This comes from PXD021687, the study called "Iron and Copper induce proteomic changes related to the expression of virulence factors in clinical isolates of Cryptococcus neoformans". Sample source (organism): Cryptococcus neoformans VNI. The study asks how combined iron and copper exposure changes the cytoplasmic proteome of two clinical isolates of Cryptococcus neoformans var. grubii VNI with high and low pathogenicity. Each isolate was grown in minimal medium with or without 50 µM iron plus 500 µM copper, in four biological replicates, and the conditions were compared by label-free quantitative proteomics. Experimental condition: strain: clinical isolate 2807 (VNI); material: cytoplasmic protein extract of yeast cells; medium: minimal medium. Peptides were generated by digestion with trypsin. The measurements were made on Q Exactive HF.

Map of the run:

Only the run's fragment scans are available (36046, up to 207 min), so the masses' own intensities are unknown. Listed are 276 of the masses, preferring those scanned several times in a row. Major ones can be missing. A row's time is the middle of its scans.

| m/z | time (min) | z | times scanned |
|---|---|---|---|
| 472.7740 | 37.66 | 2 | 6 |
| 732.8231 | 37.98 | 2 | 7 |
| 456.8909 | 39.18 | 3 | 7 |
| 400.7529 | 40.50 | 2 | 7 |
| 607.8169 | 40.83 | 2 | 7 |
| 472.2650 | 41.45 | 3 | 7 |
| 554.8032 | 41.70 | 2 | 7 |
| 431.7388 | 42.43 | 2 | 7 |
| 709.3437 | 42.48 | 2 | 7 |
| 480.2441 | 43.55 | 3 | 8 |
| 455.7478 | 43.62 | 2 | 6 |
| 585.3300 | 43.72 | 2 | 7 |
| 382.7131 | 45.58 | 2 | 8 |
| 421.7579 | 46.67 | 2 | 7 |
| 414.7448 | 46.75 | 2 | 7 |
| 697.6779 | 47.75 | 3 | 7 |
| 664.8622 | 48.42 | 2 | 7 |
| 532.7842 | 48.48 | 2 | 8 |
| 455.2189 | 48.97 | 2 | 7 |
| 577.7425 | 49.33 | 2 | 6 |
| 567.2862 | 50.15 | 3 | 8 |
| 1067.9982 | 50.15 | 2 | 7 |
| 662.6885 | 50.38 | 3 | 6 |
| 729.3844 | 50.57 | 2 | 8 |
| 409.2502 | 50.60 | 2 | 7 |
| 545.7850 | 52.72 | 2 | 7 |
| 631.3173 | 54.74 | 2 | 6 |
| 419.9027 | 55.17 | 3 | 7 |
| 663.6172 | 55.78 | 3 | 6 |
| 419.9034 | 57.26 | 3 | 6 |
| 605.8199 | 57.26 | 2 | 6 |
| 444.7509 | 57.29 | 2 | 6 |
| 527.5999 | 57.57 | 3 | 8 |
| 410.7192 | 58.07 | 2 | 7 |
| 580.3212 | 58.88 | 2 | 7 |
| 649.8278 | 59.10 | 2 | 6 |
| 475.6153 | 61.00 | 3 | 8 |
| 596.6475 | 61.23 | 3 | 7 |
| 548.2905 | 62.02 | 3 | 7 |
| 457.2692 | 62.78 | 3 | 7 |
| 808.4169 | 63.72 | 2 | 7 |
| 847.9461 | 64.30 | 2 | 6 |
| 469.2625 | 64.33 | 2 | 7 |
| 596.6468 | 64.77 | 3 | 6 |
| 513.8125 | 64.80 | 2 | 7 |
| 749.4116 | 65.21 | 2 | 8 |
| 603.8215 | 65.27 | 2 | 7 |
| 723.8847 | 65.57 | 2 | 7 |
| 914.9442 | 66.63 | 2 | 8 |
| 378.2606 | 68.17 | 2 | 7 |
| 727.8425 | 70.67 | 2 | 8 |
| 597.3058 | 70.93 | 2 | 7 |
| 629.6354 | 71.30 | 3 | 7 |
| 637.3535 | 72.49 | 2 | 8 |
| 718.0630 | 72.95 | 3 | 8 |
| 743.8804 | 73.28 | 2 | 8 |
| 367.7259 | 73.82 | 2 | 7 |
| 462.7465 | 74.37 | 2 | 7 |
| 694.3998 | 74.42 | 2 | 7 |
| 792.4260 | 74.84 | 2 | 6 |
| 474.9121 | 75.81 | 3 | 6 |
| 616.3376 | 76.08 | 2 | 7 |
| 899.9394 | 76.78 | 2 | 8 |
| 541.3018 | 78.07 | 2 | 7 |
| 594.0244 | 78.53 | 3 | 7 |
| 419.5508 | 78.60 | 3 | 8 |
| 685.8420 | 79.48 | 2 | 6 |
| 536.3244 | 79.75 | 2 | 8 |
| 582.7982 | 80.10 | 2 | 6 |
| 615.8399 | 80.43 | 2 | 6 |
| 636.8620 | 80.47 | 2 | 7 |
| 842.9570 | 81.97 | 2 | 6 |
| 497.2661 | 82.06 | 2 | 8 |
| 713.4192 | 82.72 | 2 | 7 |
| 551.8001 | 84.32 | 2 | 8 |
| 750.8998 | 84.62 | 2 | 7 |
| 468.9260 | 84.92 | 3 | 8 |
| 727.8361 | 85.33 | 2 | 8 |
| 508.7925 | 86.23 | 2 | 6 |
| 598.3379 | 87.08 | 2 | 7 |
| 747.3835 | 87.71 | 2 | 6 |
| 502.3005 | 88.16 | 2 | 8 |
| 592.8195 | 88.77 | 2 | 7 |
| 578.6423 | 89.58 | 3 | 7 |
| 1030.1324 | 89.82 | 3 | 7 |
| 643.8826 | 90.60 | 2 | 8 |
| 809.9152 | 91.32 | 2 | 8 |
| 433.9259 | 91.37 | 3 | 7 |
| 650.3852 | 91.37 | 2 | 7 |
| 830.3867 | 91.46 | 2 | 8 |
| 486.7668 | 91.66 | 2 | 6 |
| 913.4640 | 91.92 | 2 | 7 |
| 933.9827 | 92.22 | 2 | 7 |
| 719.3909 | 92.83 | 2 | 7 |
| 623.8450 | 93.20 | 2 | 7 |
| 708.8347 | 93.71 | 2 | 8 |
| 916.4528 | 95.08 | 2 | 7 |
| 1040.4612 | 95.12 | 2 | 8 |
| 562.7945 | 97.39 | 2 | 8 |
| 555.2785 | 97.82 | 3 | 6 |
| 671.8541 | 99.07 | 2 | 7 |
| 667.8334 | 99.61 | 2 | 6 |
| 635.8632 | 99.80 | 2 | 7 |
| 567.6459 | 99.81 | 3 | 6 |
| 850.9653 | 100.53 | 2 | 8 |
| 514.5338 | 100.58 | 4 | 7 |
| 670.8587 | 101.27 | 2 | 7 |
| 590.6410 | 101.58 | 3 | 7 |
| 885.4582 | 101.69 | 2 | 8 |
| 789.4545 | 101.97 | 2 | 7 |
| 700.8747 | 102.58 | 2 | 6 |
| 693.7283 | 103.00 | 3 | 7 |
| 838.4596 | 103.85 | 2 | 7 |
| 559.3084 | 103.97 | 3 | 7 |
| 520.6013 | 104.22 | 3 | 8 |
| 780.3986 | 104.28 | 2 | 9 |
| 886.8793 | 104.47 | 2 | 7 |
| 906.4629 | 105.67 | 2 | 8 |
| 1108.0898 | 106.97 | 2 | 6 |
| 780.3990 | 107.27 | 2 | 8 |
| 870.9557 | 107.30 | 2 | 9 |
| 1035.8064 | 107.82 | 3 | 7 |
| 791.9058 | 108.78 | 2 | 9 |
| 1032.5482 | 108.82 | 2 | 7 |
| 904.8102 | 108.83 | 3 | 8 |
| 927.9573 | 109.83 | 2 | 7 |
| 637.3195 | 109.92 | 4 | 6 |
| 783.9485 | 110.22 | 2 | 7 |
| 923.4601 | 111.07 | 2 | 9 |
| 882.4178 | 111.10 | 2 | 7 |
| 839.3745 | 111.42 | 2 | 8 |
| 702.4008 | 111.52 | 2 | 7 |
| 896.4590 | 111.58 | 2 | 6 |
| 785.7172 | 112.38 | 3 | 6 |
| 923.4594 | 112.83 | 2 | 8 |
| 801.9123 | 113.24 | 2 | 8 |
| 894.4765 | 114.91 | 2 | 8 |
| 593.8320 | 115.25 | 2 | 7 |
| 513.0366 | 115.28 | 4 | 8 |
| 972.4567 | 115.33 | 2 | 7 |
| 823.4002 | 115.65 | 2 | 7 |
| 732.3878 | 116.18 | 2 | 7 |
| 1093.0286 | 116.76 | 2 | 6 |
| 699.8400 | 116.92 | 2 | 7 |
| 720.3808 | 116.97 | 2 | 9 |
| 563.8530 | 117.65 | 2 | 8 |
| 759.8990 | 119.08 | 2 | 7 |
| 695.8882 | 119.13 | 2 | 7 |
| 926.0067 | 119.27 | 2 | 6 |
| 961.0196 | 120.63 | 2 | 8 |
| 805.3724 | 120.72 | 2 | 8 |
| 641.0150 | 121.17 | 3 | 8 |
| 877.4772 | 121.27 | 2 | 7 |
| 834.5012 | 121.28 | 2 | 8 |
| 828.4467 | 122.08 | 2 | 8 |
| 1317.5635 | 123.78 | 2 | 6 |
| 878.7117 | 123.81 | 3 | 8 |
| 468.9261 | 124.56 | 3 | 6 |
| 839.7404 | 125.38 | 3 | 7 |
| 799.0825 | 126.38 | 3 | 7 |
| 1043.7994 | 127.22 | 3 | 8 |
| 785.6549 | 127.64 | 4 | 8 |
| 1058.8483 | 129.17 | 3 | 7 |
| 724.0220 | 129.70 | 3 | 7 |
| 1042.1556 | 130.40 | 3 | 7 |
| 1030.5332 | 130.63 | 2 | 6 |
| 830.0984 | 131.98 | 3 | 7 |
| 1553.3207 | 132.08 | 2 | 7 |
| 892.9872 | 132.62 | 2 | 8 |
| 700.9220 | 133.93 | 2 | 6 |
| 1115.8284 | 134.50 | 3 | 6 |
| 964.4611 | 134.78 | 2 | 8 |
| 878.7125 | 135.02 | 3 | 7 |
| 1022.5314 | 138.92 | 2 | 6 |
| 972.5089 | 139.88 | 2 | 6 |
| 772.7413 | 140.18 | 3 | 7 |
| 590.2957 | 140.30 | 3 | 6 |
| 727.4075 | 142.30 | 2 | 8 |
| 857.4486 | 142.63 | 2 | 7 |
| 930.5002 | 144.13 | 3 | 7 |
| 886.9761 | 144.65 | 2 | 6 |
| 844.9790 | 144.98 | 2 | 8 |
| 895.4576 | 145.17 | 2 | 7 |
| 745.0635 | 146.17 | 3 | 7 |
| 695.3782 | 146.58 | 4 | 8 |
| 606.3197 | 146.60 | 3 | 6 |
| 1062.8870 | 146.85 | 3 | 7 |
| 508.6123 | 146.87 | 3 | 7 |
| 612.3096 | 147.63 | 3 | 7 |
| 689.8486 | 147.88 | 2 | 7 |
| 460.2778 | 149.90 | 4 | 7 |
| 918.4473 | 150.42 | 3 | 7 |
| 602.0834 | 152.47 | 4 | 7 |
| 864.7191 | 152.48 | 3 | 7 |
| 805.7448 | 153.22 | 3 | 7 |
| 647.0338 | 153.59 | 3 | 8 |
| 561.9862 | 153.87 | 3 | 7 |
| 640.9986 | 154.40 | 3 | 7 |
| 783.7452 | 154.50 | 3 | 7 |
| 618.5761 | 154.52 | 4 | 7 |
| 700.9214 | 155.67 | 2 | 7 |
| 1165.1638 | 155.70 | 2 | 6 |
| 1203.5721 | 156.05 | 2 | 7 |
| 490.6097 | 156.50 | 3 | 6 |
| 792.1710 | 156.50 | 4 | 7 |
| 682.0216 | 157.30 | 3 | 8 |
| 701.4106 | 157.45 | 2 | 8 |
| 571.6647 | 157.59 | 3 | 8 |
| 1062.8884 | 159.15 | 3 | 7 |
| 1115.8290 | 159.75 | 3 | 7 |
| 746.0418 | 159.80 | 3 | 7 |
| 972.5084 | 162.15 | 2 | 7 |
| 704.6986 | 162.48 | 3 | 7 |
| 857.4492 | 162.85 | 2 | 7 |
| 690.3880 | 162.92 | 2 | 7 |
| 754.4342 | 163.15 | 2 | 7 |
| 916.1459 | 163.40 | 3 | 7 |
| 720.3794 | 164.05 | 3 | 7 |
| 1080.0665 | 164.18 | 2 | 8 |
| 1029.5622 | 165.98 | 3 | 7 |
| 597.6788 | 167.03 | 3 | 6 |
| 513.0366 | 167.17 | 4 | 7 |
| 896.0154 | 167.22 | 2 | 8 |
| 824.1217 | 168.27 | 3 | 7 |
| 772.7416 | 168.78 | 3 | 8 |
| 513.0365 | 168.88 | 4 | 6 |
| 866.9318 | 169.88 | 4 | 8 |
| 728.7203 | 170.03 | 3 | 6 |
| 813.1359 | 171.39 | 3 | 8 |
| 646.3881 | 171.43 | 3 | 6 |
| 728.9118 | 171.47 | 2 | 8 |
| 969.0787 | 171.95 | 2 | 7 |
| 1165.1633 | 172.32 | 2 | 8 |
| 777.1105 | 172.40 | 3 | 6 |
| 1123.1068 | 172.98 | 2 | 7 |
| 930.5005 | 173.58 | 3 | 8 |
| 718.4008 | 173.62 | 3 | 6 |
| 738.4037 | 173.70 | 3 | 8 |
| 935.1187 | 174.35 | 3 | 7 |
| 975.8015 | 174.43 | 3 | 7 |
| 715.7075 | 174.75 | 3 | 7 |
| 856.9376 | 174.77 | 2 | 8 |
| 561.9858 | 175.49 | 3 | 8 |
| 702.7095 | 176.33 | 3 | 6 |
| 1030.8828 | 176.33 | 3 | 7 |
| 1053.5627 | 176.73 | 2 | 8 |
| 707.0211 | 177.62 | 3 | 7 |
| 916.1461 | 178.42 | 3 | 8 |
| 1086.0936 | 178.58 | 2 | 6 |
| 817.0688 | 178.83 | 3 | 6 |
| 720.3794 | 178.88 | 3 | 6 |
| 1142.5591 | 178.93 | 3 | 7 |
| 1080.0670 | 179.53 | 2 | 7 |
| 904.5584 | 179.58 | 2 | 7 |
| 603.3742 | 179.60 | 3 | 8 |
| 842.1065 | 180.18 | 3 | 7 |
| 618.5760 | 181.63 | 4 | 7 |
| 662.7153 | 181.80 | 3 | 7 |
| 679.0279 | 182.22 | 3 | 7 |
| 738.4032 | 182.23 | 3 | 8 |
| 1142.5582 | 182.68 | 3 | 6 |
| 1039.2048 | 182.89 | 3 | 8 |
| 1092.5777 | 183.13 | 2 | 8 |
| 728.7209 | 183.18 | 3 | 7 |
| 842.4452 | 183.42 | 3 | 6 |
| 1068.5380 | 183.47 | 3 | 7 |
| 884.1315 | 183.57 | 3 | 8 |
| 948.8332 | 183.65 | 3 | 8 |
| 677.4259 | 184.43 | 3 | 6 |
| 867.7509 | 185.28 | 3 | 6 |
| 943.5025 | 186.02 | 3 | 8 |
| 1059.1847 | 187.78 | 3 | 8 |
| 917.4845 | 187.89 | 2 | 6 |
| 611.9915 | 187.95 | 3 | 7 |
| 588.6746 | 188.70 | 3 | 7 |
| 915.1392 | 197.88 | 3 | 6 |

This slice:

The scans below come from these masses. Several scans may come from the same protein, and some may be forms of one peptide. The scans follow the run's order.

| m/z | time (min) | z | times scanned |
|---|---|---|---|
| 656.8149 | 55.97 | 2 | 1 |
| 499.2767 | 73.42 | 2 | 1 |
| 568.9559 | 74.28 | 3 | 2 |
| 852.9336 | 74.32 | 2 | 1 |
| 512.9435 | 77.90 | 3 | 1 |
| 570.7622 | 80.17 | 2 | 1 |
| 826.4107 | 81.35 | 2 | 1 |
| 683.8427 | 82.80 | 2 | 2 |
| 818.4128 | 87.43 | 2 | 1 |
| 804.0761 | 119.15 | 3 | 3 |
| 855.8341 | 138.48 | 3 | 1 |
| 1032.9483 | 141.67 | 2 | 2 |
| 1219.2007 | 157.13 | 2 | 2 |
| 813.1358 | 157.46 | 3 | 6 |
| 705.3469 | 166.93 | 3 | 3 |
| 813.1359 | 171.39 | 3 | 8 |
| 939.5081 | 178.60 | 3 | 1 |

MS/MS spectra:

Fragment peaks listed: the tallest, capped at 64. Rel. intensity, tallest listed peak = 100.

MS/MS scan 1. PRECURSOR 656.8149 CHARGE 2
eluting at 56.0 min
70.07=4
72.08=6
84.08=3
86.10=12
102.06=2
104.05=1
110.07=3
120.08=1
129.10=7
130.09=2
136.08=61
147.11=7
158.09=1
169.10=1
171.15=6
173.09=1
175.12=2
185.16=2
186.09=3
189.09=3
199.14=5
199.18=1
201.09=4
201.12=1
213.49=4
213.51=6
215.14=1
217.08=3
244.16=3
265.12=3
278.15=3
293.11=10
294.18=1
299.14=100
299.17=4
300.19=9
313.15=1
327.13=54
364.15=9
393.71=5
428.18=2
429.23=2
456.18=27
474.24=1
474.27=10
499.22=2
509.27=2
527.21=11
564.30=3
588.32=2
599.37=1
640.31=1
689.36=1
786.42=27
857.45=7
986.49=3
Fragment ions: 70.07 immonium P; 72.08 immonium V; 84.08 immonium K-NH3; 102.06 immonium E; 104.05 immonium M; 129.10 y1-H2O; 130.09 y1-NH3; 136.08 immonium Y; 147.11 y1; 169.10 int. AP; 173.09 int. EA-CO; 201.09 int. EA; 265.12 int. YE-CO; 278.15 y2; 293.11 int. YE; 299.14 a2; 313.15 int. PTN; 327.13 b2; 364.15 int. YEA; 393.71 y7(2+); 428.18 a3; 429.23 y8(2+); 456.18 b3; 474.27 y4; 499.22 a4; 509.27 int. PTNPV; 527.21 b4; 588.32 y5; 640.31 int. PTNPVM; 689.36 y6; 786.42 y7; 857.45 y8; 986.49 y9
Best match: YYEAPTNPVMK
Assignment confidence: very strong
From: 26S proteasome regulatory subunit RPN1 (CNAG_07863, J9W0R4)

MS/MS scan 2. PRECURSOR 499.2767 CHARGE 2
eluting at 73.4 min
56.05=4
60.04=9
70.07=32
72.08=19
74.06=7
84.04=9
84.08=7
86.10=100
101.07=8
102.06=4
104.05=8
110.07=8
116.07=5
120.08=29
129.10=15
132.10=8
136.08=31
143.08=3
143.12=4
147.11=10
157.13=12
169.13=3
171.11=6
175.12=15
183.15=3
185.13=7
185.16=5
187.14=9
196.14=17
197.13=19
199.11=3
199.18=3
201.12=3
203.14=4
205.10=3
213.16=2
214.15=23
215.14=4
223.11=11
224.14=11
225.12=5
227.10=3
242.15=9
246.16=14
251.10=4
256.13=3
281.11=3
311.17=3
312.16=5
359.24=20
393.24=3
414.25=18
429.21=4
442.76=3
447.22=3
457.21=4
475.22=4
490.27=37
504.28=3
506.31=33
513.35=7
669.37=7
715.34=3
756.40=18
Fragment ions: 60.04 immonium S; 84.04 immonium Q-NH3; 86.10 immonium L/I; 101.07 a1; 120.08 immonium F; 136.08 immonium Y; 157.13 int. LA-CO; 175.12 y1; 185.13 int. LA; 201.12 int. LS; 214.15 a2; 223.11 int. SY-CO; 224.14 b2-H2O; 225.12 b2-NH3; 242.15 b2; 246.16 y2; 251.10 int. SY; 311.17 b3-H2O; 312.16 b3-NH3; 359.24 y3; 475.22 b4-NH3; 490.27 prec-H2O(2+); 506.31 y4; 669.37 y5; 756.40 y6
Best match: QLSYFLAR
Assignment confidence: very strong
From: 26S proteasome regulatory subunit RPN1 (CNAG_07863, J9W0R4)

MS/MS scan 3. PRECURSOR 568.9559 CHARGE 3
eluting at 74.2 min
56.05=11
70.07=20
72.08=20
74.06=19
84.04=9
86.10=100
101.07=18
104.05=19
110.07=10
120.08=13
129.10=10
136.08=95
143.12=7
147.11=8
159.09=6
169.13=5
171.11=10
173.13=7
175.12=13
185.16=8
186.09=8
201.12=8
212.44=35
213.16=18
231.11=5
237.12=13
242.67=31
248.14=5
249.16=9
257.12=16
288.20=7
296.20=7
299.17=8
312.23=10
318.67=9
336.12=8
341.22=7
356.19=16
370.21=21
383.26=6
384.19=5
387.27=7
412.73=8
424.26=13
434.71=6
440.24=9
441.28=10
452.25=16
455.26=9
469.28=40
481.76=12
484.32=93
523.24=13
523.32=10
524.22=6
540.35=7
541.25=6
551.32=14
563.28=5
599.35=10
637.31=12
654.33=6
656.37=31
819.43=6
Fragment ions: 70.07 immonium P; 72.08 immonium V; 74.06 immonium T; 84.04 immonium Q-NH3; 86.10 immonium L/I; 101.07 a1; 104.05 immonium M; 110.07 immonium H; 120.08 immonium F; 136.08 immonium Y; 175.12 y1; 185.16 int. VI-CO; 213.16 int. VI; 242.67 y4(2+); 248.14 a2; 288.20 y2; 318.67 b5-H2O(2+); 336.12 int. YGD; 384.19 b6-H2O(2+); 387.27 y3; 434.71 b7-H2O(2+); 484.32 y4; 523.24 b4-H2O; 524.22 b4-NH3; 541.25 b4; 563.28 prec-NH3(3+); 599.35 y5; 637.31 b5-NH3; 654.33 b5; 656.37 y6; 819.43 y7
Best match: QFQHLMTYGDPVIR
Assignment confidence: very strong
From: 26S proteasome regulatory subunit RPN1 (CNAG_07863, J9W0R4)

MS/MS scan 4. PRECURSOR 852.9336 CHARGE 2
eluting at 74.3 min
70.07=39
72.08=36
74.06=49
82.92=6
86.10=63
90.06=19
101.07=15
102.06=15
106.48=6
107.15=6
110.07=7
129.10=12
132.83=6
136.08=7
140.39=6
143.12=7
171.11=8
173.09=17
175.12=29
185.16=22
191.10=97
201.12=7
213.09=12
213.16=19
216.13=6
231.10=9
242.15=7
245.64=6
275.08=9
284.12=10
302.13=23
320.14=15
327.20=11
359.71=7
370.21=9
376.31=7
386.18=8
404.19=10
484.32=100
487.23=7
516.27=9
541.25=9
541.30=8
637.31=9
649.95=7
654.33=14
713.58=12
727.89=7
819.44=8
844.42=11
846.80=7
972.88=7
The same neutral mass as scan 3, in a different charge state and at about the same time. Shared peaks include that scan's b4, b5, y1, y4 and y7.
Fragment ions: 70.07 immonium P; 72.08 immonium V; 74.06 immonium T; 86.10 immonium L/I; 101.07 a1; 110.07 immonium H; 136.08 immonium Y; 175.12 y1; 185.16 int. VI-CO; 213.09 int. DP; 213.16 int. VI; 386.18 b3-H2O; 404.19 b3; 484.32 y4; 541.25 b4; 637.31 b5-NH3; 654.33 b5; 819.44 y7; 844.42 prec-NH3(2+)
Best match: QFQHLMTYGDPVIR
Assignment confidence: strong
From: 26S proteasome regulatory subunit RPN1 (CNAG_07863, J9W0R4)

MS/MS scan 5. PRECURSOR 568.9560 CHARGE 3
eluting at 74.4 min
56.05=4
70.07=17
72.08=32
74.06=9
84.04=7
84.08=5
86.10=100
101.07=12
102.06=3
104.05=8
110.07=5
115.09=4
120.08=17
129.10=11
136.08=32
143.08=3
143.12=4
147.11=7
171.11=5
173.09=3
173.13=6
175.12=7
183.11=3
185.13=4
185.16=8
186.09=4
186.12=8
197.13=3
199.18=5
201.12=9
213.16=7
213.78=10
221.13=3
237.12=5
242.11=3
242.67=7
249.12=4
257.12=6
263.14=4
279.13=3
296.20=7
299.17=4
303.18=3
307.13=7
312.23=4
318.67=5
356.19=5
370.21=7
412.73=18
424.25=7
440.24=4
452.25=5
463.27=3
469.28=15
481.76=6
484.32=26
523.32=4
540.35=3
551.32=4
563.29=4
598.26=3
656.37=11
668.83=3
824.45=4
Same precursor as scan 3 and at about the same time. The peaks in common include that scan's y1, y4, y4(2+) and y6.
Fragment ions: 70.07 immonium P; 72.08 immonium V; 74.06 immonium T; 84.04 immonium Q-NH3; 86.10 immonium L/I; 101.07 a1; 104.05 immonium M; 110.07 immonium H; 120.08 immonium F; 136.08 immonium Y; 175.12 y1; 185.16 int. VI-CO; 197.13 int. PV; 213.16 int. VI; 242.67 y4(2+); 318.67 b5-H2O(2+); 484.32 y4; 563.29 prec-NH3(3+); 656.37 y6
Best match: QFQHLMTYGDPVIR
Assignment confidence: weak
From: 26S proteasome regulatory subunit RPN1 (CNAG_07863, J9W0R4), if the peptide is right

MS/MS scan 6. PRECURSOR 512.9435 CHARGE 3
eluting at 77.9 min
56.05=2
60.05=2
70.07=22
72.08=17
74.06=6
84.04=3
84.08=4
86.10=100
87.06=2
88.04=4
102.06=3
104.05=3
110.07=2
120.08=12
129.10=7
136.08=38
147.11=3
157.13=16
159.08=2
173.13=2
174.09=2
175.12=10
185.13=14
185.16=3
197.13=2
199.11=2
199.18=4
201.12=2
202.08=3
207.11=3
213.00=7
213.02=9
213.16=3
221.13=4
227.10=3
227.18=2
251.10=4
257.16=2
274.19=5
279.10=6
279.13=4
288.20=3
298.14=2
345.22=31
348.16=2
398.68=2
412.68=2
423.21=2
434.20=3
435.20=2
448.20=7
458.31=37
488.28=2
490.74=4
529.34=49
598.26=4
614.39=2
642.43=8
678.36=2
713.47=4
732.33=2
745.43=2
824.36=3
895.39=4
Fragment ions: 70.07 immonium P; 72.08 immonium V; 84.04 immonium E-H2O; 86.10 immonium L/I; 88.04 immonium D; 102.06 immonium E; 136.08 immonium Y; 157.13 int. AL-CO; 175.12 y1; 185.13 int. AL; 199.11 int. PE-CO; 227.10 int. PE; 251.10 a2; 257.16 y2-NH3; 274.19 y2; 279.10 b2; 298.14 int. PEA; 345.22 y3; 348.16 b5(2+); 412.68 b6(2+); 435.20 b3; 448.20 b7(2+); 458.31 y4; 529.34 y5; 598.26 b4; 642.43 y6; 713.47 y7; 824.36 b6; 895.39 b7
Best match: YDRYPEALALAVR
Assignment confidence: very strong
From: 26S proteasome regulatory subunit RPN1 (CNAG_07863, J9W0R4)

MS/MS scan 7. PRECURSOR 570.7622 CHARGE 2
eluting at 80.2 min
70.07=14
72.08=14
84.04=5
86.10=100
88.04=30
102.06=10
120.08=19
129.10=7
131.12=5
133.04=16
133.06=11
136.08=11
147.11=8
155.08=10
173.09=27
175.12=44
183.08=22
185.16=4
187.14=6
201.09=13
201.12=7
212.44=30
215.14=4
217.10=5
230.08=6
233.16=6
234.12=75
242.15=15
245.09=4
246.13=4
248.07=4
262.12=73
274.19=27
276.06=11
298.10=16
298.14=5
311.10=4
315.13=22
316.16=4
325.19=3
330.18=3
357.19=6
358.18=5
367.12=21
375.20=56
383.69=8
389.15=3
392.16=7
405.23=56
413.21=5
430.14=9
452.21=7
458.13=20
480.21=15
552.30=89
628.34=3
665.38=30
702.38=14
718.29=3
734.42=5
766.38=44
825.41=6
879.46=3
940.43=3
Fragment ions: 72.08 immonium V; 84.04 immonium E-H2O; 86.10 immonium L/I; 88.04 immonium D; 102.06 a1; 120.08 immonium F; 133.04 immonium C(cam); 173.09 a2; 175.12 y1; 183.08 b2-H2O; 201.09 b2; 248.07 int. DC[Carbamidomethyl]-CO; 274.19 y2; 276.06 int. DC[Carbamidomethyl]; 298.10 b3-H2O; 389.15 int. DC[Carbamidomethyl]L; 405.23 y3; 413.21 y6(2+); 458.13 b4-H2O; 552.30 y4; 665.38 y5; 718.29 b6-H2O; 825.41 y6; 940.43 y7
Best match: EADC[Carbamidomethyl]LFMVR
Assignment confidence: very strong
From: 26S proteasome regulatory subunit RPN1 (CNAG_07863, J9W0R4)

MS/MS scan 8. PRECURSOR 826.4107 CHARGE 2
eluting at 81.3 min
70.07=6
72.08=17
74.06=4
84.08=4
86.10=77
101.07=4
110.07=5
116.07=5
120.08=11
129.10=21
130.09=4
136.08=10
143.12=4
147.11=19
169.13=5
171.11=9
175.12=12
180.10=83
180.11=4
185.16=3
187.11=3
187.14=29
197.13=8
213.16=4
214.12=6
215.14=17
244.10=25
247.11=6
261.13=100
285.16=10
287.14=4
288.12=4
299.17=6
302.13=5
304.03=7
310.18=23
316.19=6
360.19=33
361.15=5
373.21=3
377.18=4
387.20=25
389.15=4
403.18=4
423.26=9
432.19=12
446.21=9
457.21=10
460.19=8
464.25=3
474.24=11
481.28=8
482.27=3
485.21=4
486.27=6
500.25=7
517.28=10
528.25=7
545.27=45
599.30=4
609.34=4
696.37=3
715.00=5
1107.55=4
Fragment ions: 70.07 immonium P; 72.08 immonium V; 84.08 immonium K-NH3; 86.10 immonium L/I; 101.07 immonium Q; 129.10 y1-H2O; 130.09 y1-NH3; 136.08 immonium Y; 147.11 y1; 197.13 b2-CH4SO; 214.12 int. VN; 247.11 int. M[Oxidation]V; 261.13 b2; 285.16 int. VNA; 310.18 y2; 360.19 b3; 361.15 int. M[Oxidation]VN; 423.26 y3; 432.19 int. M[Oxidation]VNA; 457.21 b4-NH3; 474.24 b4; 481.28 b5-CH4SO; 517.28 a5; 528.25 b5-NH3; 545.27 b5; 609.34 y4; 696.37 y5; 1107.55 y9
Best match: LM[Oxidation]VNAPEGQSWIYK
Assignment confidence: very strong
From: 26S proteasome regulatory subunit RPN1 (CNAG_07863, J9W0R4)

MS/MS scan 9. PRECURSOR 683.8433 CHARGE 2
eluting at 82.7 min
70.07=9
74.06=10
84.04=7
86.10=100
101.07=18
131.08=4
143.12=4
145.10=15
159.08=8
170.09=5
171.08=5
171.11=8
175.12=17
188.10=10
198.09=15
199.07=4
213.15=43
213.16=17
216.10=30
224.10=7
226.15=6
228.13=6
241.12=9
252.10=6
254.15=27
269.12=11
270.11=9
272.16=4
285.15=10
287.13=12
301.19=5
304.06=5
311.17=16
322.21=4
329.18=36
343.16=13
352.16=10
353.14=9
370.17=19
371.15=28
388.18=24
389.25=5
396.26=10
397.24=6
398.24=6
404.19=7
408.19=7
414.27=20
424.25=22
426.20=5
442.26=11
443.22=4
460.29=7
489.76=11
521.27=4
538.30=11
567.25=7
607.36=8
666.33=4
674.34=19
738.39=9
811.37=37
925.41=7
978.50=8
Fragment ions: 70.07 immonium P; 74.06 immonium T; 86.10 immonium L/I; 131.08 a2; 159.08 b2; 175.12 y1; 254.15 b3-H2O; 272.16 b3; 285.15 int. GIN; 301.19 a4; 311.17 b4-H2O; 329.18 b4; 398.24 int. IGIN; 404.19 y3; 408.19 int. PFY; 414.27 a5; 424.25 b5-H2O; 442.26 b5; 538.30 b6-H2O; 567.25 y4; 811.37 y6; 925.41 y7
Best match: GTIGINPFYNDR
Assignment confidence: very strong
From: 26S proteasome regulatory subunit RPN1 (CNAG_07863, J9W0R4)

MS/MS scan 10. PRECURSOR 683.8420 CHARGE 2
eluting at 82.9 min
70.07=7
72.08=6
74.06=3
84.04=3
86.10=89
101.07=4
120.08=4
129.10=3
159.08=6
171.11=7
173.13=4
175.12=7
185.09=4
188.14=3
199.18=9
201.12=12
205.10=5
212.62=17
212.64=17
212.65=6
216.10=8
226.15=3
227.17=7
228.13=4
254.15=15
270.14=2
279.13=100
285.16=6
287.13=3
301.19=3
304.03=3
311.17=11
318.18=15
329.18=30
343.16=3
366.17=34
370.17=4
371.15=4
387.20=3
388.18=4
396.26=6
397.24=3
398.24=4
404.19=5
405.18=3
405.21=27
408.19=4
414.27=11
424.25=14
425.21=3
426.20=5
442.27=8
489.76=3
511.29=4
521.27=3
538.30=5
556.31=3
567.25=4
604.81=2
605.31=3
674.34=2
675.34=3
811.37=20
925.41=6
The same precursor as scan 9 and at about the same time. Recurring here: that scan's b2, b4, b5, y1, y3, y4, y6 and y7.
Fragment ions: 70.07 immonium P; 74.06 immonium T; 86.10 immonium L/I; 120.08 immonium F; 159.08 b2; 175.12 y1; 254.15 b3-H2O; 285.16 int. GIN; 301.19 a4; 311.17 b4-H2O; 329.18 b4; 398.24 int. IGIN; 404.19 y3; 414.27 a5; 424.25 b5-H2O; 442.27 b5; 538.30 b6-H2O; 556.31 b6; 567.25 y4; 604.81 y10(2+); 605.31 y10(2+) isotope; 811.37 y6; 925.41 y7
Best match: GTIGINPFYNDR
Assignment confidence: very strong
From: 26S proteasome regulatory subunit RPN1 (CNAG_07863, J9W0R4)

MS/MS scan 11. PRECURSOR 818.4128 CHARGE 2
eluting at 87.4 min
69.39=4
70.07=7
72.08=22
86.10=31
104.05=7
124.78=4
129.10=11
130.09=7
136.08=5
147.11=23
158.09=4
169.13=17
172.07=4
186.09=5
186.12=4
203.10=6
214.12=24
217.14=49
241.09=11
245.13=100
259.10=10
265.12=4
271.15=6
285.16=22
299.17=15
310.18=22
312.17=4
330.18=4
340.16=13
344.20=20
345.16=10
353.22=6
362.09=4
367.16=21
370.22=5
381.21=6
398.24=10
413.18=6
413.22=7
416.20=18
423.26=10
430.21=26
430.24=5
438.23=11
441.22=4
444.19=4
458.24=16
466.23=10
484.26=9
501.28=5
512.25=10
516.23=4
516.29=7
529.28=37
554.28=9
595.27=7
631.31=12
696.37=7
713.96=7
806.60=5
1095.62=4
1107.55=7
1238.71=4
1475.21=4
Relative to scan 8, the neutral mass is about 16.00 Da lighter. Shared peaks include scan 8's y1, y2, y3, y5 and y9. Moved by the same mass: scan 8's b2 to 245.13, b3 to 344.20, b4 to 458.24, b5 to 529.28.
Fragment ions: 70.07 immonium P; 72.08 immonium V; 86.10 immonium L/I; 104.05 immonium M; 129.10 y1-H2O; 130.09 y1-NH3; 136.08 immonium Y; 147.11 y1; 158.09 int. NA-CO; 186.09 int. NA; 186.12 int. VN-CO; 214.12 int. VN; 217.14 a2; 245.13 b2; 285.16 int. VNA; 310.18 y2; 344.20 b3; 345.16 int. MVN; 416.20 int. MVNA; 423.26 y3; 441.22 b4-NH3; 458.24 b4; 501.28 a5; 512.25 b5-NH3; 529.28 b5; 554.28 y9(2+); 696.37 y5; 1107.55 y9
Best match: LMVNAPEGQSWIYK
Assignment confidence: very strong
From: 26S proteasome regulatory subunit RPN1 (CNAG_07863, J9W0R4)

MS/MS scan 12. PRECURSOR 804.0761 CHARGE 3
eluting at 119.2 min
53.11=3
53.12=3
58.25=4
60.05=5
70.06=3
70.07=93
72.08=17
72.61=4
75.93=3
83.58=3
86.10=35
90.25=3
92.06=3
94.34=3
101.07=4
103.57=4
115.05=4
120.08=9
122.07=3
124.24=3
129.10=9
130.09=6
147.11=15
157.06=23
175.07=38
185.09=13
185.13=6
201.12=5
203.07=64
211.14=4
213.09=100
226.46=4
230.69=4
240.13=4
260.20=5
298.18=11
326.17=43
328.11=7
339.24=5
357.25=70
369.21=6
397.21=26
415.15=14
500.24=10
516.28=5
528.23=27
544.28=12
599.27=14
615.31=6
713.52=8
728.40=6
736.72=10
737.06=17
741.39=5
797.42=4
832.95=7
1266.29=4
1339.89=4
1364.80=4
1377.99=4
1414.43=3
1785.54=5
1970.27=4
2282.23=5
Fragment ions: 60.05 a1; 70.07 immonium P; 72.08 immonium V; 86.10 immonium L/I; 101.07 immonium Q; 120.08 immonium F; 129.10 y1-H2O; 130.09 y1-NH3; 147.11 y1; 175.07 a2; 185.09 int. DP-CO; 185.13 int. IA; 203.07 b2; 211.14 int. PL; 213.09 int. DP; 260.20 y2; 326.17 int. PDI; 328.11 int. DPD; 339.24 y3-H2O; 357.25 y3; 397.21 int. PDIA; 415.15 b4; 500.24 a5; 528.23 b5; 544.28 int. PDIAF; 599.27 b6; 615.31 int. PDIAFA; 736.72 y20(3+); 737.06 y20(3+) isotope; 832.95 y15(2+)
Best match: SDPDIAFALLEEHVDSQSVPLK
Assignment confidence: strong
From: 26S proteasome regulatory subunit RPN1 (CNAG_07863, J9W0R4)

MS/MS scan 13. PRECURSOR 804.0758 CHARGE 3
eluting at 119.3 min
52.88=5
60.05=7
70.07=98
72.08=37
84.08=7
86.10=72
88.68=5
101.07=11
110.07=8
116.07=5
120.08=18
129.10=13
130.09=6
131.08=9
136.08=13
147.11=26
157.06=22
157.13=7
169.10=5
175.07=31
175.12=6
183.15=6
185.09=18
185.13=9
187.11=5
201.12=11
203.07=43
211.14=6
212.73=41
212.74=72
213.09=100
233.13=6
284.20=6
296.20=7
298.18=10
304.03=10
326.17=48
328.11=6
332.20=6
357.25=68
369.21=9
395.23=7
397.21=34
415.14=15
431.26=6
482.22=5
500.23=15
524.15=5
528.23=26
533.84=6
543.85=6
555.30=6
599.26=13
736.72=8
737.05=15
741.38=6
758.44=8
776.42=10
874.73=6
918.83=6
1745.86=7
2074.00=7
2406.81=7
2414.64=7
Same precursor as scan 12 and at about the same time. Shared peaks include scan 12's b2, b4, b5, b6, y1, y3 and y20(3+).
Fragment ions: 60.05 a1; 70.07 immonium P; 72.08 immonium V; 84.08 immonium K-NH3; 86.10 immonium L/I; 101.07 immonium Q; 110.07 immonium H; 120.08 immonium F; 129.10 y1-H2O; 130.09 y1-NH3; 147.11 y1; 157.13 int. IA-CO; 169.10 int. SV-H2O; 175.07 a2; 183.15 int. PL-CO; 185.09 int. DP-CO; 185.13 int. IA; 187.11 int. SV; 203.07 b2; 211.14 int. PL; 213.09 int. DP; 326.17 int. PDI; 328.11 int. DPD; 332.20 int. IAF; 357.25 y3; 397.21 int. PDIA; 415.14 b4; 500.23 a5; 528.23 b5; 555.30 y10(2+); 599.26 b6; 736.72 y20(3+); 737.05 y20(3+) isotope; 758.44 y7
Best match: SDPDIAFALLEEHVDSQSVPLK
Assignment confidence: strong
From: 26S proteasome regulatory subunit RPN1 (CNAG_07863, J9W0R4)

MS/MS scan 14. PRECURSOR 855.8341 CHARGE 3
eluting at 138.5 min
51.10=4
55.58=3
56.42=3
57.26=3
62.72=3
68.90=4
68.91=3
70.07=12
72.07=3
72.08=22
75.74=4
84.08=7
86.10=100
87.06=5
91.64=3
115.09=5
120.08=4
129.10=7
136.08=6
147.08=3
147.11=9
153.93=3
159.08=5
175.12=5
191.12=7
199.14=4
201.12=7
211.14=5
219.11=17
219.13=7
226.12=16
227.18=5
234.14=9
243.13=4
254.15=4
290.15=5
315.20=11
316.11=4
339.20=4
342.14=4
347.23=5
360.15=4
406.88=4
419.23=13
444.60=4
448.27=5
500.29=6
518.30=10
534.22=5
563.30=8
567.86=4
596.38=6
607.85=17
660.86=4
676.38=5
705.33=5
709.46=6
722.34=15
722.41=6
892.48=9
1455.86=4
Fragment ions: 70.07 immonium P; 72.08 immonium V; 84.08 immonium K-NH3; 86.10 immonium L/I; 87.06 immonium N; 129.10 y1-H2O; 147.11 y1; 159.08 int. SA; 201.12 int. IS; 211.14 int. PL; 226.12 int. PQ; 227.18 int. LI; 234.14 y2; 315.20 b3; 339.20 int. PQL; 347.23 y3; 360.15 int. SASN; 448.27 y4; 563.30 y5; 596.38 b6; 607.85 y11(2+); 676.38 y6; 709.46 b7
Best match: KSVPLALGLISASNPQLSILDTLSK
Assignment confidence: strong
From: 26S proteasome regulatory subunit RPN1 (CNAG_07863, J9W0R4)

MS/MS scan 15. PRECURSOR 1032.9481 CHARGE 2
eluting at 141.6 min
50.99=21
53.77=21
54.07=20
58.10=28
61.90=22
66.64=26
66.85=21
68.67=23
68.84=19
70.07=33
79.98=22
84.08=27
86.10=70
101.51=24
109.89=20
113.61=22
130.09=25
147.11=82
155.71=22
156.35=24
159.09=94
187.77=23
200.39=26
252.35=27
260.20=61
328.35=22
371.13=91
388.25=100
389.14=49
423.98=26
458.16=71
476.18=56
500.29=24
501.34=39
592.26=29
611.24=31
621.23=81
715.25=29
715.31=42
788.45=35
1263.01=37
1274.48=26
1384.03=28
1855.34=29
Fragment ions: 70.07 immonium P; 84.08 immonium K-NH3; 86.10 immonium L/I; 130.09 y1-NH3; 147.11 y1; 260.20 y2; 388.25 y3; 501.34 y4
Best match: DDSKDEGPEMSEEDLQLK
Assignment confidence: weak
From: 26S proteasome regulatory subunit RPN1 (CNAG_07863, J9W0R4), if the peptide is right

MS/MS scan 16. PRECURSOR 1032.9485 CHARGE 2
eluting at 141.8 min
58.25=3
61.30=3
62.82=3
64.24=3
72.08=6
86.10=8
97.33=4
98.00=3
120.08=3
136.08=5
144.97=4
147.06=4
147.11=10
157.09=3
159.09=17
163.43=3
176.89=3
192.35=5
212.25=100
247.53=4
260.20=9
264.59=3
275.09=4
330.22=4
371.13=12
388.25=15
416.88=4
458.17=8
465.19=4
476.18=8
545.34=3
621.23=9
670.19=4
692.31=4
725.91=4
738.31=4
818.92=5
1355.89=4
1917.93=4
Fragment ions: 86.10 immonium L/I; 147.11 y1; 260.20 y2; 388.25 y3
Best match: DDSKDEGPEMSEEDLQLK
Assignment confidence: weak
From: 26S proteasome regulatory subunit RPN1 (CNAG_07863, J9W0R4), if the peptide is right

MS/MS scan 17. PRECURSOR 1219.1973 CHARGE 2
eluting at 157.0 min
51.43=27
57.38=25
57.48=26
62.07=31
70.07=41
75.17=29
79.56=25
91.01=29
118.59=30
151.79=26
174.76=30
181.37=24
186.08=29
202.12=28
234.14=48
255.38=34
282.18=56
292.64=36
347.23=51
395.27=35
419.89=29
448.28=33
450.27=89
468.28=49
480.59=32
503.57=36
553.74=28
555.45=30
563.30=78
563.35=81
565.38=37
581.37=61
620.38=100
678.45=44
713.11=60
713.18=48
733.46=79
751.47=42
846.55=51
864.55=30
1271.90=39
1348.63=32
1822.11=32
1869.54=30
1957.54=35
Compared with scan 14, this peptide measures about 128.10 Da lighter. Recurring here: scan 14's y2, y3, y4 and y5. Moved by the same mass: that scan's b6 to 468.28 (b5 here), b7 to 581.37 (b6 here).
Fragment ions: 70.07 immonium P; 234.14 y2; 282.18 int. PLA; 347.23 y3; 395.27 int. PLAL; 448.28 y4; 450.27 b5-H2O; 468.28 b5; 563.30 y5; 563.35 b6-H2O; 581.37 b6; 620.38 b7-H2O; 733.46 b8-H2O; 751.47 b8; 846.55 b9-H2O; 864.55 b9
Best match: SVPLALGLISASNPQLSILDTLSK
Assignment confidence: strong
From: 26S proteasome regulatory subunit RPN1 (CNAG_07863, J9W0R4)

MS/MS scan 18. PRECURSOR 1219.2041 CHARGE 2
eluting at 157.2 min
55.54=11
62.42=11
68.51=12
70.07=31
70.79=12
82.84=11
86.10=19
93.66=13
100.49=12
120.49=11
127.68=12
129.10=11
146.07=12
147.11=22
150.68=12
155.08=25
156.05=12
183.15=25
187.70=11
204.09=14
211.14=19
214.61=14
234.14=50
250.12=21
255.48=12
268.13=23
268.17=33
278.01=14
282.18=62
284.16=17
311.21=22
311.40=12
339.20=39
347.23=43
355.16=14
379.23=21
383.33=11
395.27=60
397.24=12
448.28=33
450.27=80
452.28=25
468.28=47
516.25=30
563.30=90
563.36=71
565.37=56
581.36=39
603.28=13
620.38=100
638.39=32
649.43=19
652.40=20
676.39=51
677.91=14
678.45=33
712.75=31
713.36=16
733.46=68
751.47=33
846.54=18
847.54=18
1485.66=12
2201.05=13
Same precursor as scan 17 and at about the same time. Recurring here: that scan's b5, b6, b8, y2, y3, y4 and y5.
Fragment ions: 70.07 immonium P; 86.10 immonium L/I; 129.10 y1-H2O; 147.11 y1; 183.15 int. PL-CO; 211.14 int. PL; 234.14 y2; 282.18 int. PLA; 284.16 b3; 339.20 int. PQL; 347.23 y3; 379.23 b4-H2O; 395.27 int. PLAL; 397.24 b4; 448.28 y4; 450.27 b5-H2O; 452.28 int. PLALG; 468.28 b5; 563.30 y5; 563.36 b6-H2O; 565.37 int. PLALGL; 581.36 b6; 620.38 b7-H2O; 638.39 b7; 652.40 int. PQLSIL; 676.39 y6; 733.46 b8-H2O; 751.47 b8; 846.54 b9-H2O
Best match: SVPLALGLISASNPQLSILDTLSK
Assignment confidence: very strong
From: 26S proteasome regulatory subunit RPN1 (CNAG_07863, J9W0R4)

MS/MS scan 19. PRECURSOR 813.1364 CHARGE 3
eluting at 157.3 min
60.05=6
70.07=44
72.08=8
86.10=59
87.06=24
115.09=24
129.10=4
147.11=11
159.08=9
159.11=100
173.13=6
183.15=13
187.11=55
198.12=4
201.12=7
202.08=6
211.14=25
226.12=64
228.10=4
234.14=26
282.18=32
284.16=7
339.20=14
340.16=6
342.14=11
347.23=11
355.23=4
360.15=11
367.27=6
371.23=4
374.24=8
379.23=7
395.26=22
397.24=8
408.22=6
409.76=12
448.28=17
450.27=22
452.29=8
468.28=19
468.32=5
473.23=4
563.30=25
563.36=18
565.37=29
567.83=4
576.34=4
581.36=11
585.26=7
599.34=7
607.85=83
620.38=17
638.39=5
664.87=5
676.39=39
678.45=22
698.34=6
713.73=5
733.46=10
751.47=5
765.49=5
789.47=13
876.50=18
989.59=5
Same neutral mass as scan 18, at another charge and at about the same time. Shared peaks include scan 18's b7, b8, y1, y2, y3, y4, y5 and y6.
Fragment ions: 60.05 a1; 70.07 immonium P; 72.08 immonium V; 86.10 immonium L/I; 87.06 immonium N; 129.10 y1-H2O; 147.11 y1; 159.08 int. SA; 159.11 a2; 173.13 int. IS-CO; 183.15 int. PL-CO; 187.11 b2; 198.12 int. PQ-CO; 201.12 int. IS; 202.08 int. SN; 211.14 int. PL; 226.12 int. PQ; 234.14 y2; 282.18 int. PLA; 284.16 b3; 339.20 int. PQL; 340.16 int. NPQ; 347.23 y3; 355.23 int. LALG; 360.15 int. SASN; 371.23 int. GLIS; 379.23 b4-H2O; 395.26 int. PLAL; 397.24 b4; 448.28 y4; 450.27 b5-H2O; 452.29 int. PLALG; 468.28 b5; 563.30 y5; 563.36 b6-H2O; 565.37 int. PLALGL; 581.36 b6; 599.34 y11-NH3(2+); 607.85 y11(2+); 620.38 b7-H2O; 638.39 b7; 664.87 y12(2+); 676.39 y6; 733.46 b8-H2O; 751.47 b8; 789.47 y7; 876.50 y8; 989.59 y9
Best match: SVPLALGLISASNPQLSILDTLSK
Assignment confidence: very strong
From: 26S proteasome regulatory subunit RPN1 (CNAG_07863, J9W0R4)

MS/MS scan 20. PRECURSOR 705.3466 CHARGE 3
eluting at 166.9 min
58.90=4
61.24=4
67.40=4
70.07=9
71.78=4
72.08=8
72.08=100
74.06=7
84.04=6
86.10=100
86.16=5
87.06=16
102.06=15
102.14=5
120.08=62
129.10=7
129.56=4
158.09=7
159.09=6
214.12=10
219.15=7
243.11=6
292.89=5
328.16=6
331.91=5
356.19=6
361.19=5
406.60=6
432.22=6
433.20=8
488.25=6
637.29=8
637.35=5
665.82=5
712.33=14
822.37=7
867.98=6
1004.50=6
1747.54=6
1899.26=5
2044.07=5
Fragment ions: 72.08 immonium V; 74.06 y1(2+); 84.04 immonium Q-NH3; 86.10 immonium L/I; 87.06 immonium N; 120.08 immonium F; 129.10 y1-H2O; 214.12 int. VN; 243.11 b2; 356.19 b3; 361.19 int. FVN; 432.22 int. FVNA; 433.20 y4; 637.29 y6; 822.37 y8
Best match: QNLASTFVNAFVNAGFGNDK
Assignment confidence: strong
From: 26S proteasome regulatory subunit RPN1 (CNAG_07863, J9W0R4)

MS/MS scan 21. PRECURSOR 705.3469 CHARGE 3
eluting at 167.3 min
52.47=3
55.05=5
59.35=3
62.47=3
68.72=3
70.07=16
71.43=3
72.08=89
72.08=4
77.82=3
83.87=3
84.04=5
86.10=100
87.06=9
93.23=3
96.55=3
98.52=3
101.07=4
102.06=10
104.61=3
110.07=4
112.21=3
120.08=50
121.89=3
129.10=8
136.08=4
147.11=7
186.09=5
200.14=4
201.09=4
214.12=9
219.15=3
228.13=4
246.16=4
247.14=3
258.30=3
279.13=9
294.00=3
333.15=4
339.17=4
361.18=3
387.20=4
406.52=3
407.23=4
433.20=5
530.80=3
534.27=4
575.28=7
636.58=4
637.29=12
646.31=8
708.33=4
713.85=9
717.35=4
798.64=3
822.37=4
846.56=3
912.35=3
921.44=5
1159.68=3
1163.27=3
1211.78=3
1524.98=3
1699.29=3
The same precursor as scan 20 and at about the same time. Shared peaks include that scan's y4, y6 and y8.
Fragment ions: 72.08 immonium V; 84.04 immonium Q-NH3; 86.10 immonium L/I; 87.06 immonium N; 101.07 a1; 120.08 immonium F; 129.10 y1-H2O; 147.11 y1; 186.09 int. NA; 200.14 int. NL-CO; 214.12 int. VN; 219.15 int. FV-CO; 228.13 int. NL; 247.14 int. FV; 333.15 int. NAF; 339.17 b3-NH3; 433.20 y4; 637.29 y6; 708.33 y7; 822.37 y8; 921.44 y9
Best match: QNLASTFVNAFVNAGFGNDK
Assignment confidence: strong
From: 26S proteasome regulatory subunit RPN1 (CNAG_07863, J9W0R4)

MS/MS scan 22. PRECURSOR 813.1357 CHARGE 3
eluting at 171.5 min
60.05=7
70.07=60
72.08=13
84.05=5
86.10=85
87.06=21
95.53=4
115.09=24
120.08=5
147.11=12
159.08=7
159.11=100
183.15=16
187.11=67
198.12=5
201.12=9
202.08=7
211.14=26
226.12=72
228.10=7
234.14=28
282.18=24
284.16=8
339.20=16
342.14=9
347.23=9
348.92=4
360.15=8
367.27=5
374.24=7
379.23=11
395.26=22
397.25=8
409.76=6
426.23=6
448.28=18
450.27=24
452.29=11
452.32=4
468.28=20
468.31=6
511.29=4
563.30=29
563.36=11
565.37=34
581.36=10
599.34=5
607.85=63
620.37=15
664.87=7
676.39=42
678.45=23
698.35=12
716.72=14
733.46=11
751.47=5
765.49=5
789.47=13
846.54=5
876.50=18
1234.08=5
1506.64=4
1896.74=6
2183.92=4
The same precursor as scan 19, but 14 min later. The peaks in common include that scan's y3, y4, y5, y6, y7, y8, y11(2+) and y12(2+).
Fragment ions: 60.05 a1; 70.07 immonium P; 72.08 immonium V; 84.05 immonium Q-NH3; 86.10 immonium L/I; 87.06 immonium N; 147.11 y1; 159.08 int. SA; 159.11 a2; 183.15 int. PL-CO; 187.11 b2; 198.12 int. PQ-CO; 201.12 int. IS; 202.08 int. SN; 211.14 int. PL; 226.12 int. PQ; 234.14 y2; 282.18 int. PLA; 284.16 b3; 339.20 int. PQL; 347.23 y3; 360.15 int. SASN; 379.23 b4-H2O; 395.26 int. PLAL; 397.25 b4; 426.23 int. PQLS; 448.28 y4; 450.27 b5-H2O; 452.29 int. PLALG; 468.28 b5; 563.30 y5; 563.36 b6-H2O; 565.37 int. PLALGL; 581.36 b6; 599.34 y11-NH3(2+); 607.85 y11(2+); 620.37 b7-H2O; 664.87 y12(2+); 676.39 y6; 733.46 b8-H2O; 751.47 b8; 789.47 y7; 846.54 b9-H2O; 876.50 y8
Best match: SVPLALGLISASNPQLSILDTLSK
Assignment confidence: very strong
From: 26S proteasome regulatory subunit RPN1 (CNAG_07863, J9W0R4)

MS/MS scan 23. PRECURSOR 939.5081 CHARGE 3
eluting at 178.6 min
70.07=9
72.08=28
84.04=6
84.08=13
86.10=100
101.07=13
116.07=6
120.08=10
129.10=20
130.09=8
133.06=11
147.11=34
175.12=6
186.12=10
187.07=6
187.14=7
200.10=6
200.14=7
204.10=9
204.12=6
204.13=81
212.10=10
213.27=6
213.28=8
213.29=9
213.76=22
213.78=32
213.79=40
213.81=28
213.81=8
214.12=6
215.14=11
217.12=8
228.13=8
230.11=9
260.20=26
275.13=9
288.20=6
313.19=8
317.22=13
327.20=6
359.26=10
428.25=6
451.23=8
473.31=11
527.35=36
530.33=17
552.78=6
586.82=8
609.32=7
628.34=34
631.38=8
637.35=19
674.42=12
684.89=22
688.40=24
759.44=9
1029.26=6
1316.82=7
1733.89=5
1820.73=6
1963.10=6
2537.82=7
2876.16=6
Fragment ions: 70.07 immonium P; 72.08 immonium V; 84.04 immonium E-H2O; 84.08 immonium K-NH3; 86.10 immonium L/I; 101.07 immonium Q; 129.10 y1-H2O; 130.09 y1-NH3; 147.11 y1; 186.12 int. VN-CO; 187.14 int. TI-CO; 200.10 int. AQ; 200.14 int. NI-CO; 212.10 int. QT-H2O; 214.12 int. VN; 215.14 int. TI; 228.13 int. NI; 230.11 int. QT; 260.20 y2; 313.19 int. IAQ; 327.20 int. IVN; 359.26 y3; 428.25 int. TIVN; 451.23 b4; 473.31 y4; 530.33 y5; 552.78 y11(2+); 586.82 b11(2+); 609.32 y12(2+); 628.34 b12-H2O(2+); 631.38 y6; 637.35 b12(2+); 684.89 b13-H2O(2+); 688.40 y7; 759.44 y8
Best match: AIEHPIAQIAQTIVNIC[Carbamidomethyl]ANAGTGNVLK
Assignment confidence: very strong
From: 26S proteasome regulatory subunit RPN1 (CNAG_07863, J9W0R4)

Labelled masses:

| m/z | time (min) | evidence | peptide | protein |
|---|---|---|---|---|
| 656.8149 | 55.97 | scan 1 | YYEAPTNPVMK | 26S proteasome regulatory subunit RPN1 (J9W0R4) |
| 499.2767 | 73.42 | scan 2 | QLSYFLAR | 26S proteasome regulatory subunit RPN1 (J9W0R4) |
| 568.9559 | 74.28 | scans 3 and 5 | QFQHLMTYGDPVIR | 26S proteasome regulatory subunit RPN1 (J9W0R4) |
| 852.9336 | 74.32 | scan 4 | QFQHLMTYGDPVIR | 26S proteasome regulatory subunit RPN1 (J9W0R4) |
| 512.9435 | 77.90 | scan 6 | YDRYPEALALAVR | 26S proteasome regulatory subunit RPN1 (J9W0R4) |
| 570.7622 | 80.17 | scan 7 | EADC[Carbamidomethyl]LFMVR | 26S proteasome regulatory subunit RPN1 (J9W0R4) |
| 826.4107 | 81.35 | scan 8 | LM[Oxidation]VNAPEGQSWIYK | 26S proteasome regulatory subunit RPN1 (J9W0R4) |
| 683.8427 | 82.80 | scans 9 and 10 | GTIGINPFYNDR | 26S proteasome regulatory subunit RPN1 (J9W0R4) |
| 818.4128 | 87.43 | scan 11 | LMVNAPEGQSWIYK | 26S proteasome regulatory subunit RPN1 (J9W0R4) |
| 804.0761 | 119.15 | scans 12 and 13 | SDPDIAFALLEEHVDSQSVPLK | 26S proteasome regulatory subunit RPN1 (J9W0R4) |
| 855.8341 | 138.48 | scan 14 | KSVPLALGLISASNPQLSILDTLSK | 26S proteasome regulatory subunit RPN1 (J9W0R4) |
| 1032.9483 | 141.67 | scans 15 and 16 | DDSKDEGPEMSEEDLQLK (uncertain) | 26S proteasome regulatory subunit RPN1 (J9W0R4), if the peptide is right |
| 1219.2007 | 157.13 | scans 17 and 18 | SVPLALGLISASNPQLSILDTLSK | 26S proteasome regulatory subunit RPN1 (J9W0R4) |
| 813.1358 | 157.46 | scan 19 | SVPLALGLISASNPQLSILDTLSK | 26S proteasome regulatory subunit RPN1 (J9W0R4) |
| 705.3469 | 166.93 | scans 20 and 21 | QNLASTFVNAFVNAGFGNDK | 26S proteasome regulatory subunit RPN1 (J9W0R4) |
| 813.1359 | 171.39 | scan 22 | SVPLALGLISASNPQLSILDTLSK | 26S proteasome regulatory subunit RPN1 (J9W0R4) |
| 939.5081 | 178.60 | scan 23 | AIEHPIAQIAQTIVNIC[Carbamidomethyl]ANAGTGNVLK | 26S proteasome regulatory subunit RPN1 (J9W0R4) |

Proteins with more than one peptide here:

- Scans 1, 2, 3, 4, 6, 7, 8, 9, 10, 11, 12, 13, 14, 17, 18, 19, 20, 21, 22 and 23: 12 peptides of 26S proteasome regulatory subunit RPN1 (CNAG_07863, J9W0R4). These scans cover residues 276-288, 298-308, 310-317, 395-428, 484-505, 609-635, 769-807, 850-858 and 869-880 of its 1007 residues. Scans 5, 15 and 16 may belong here too.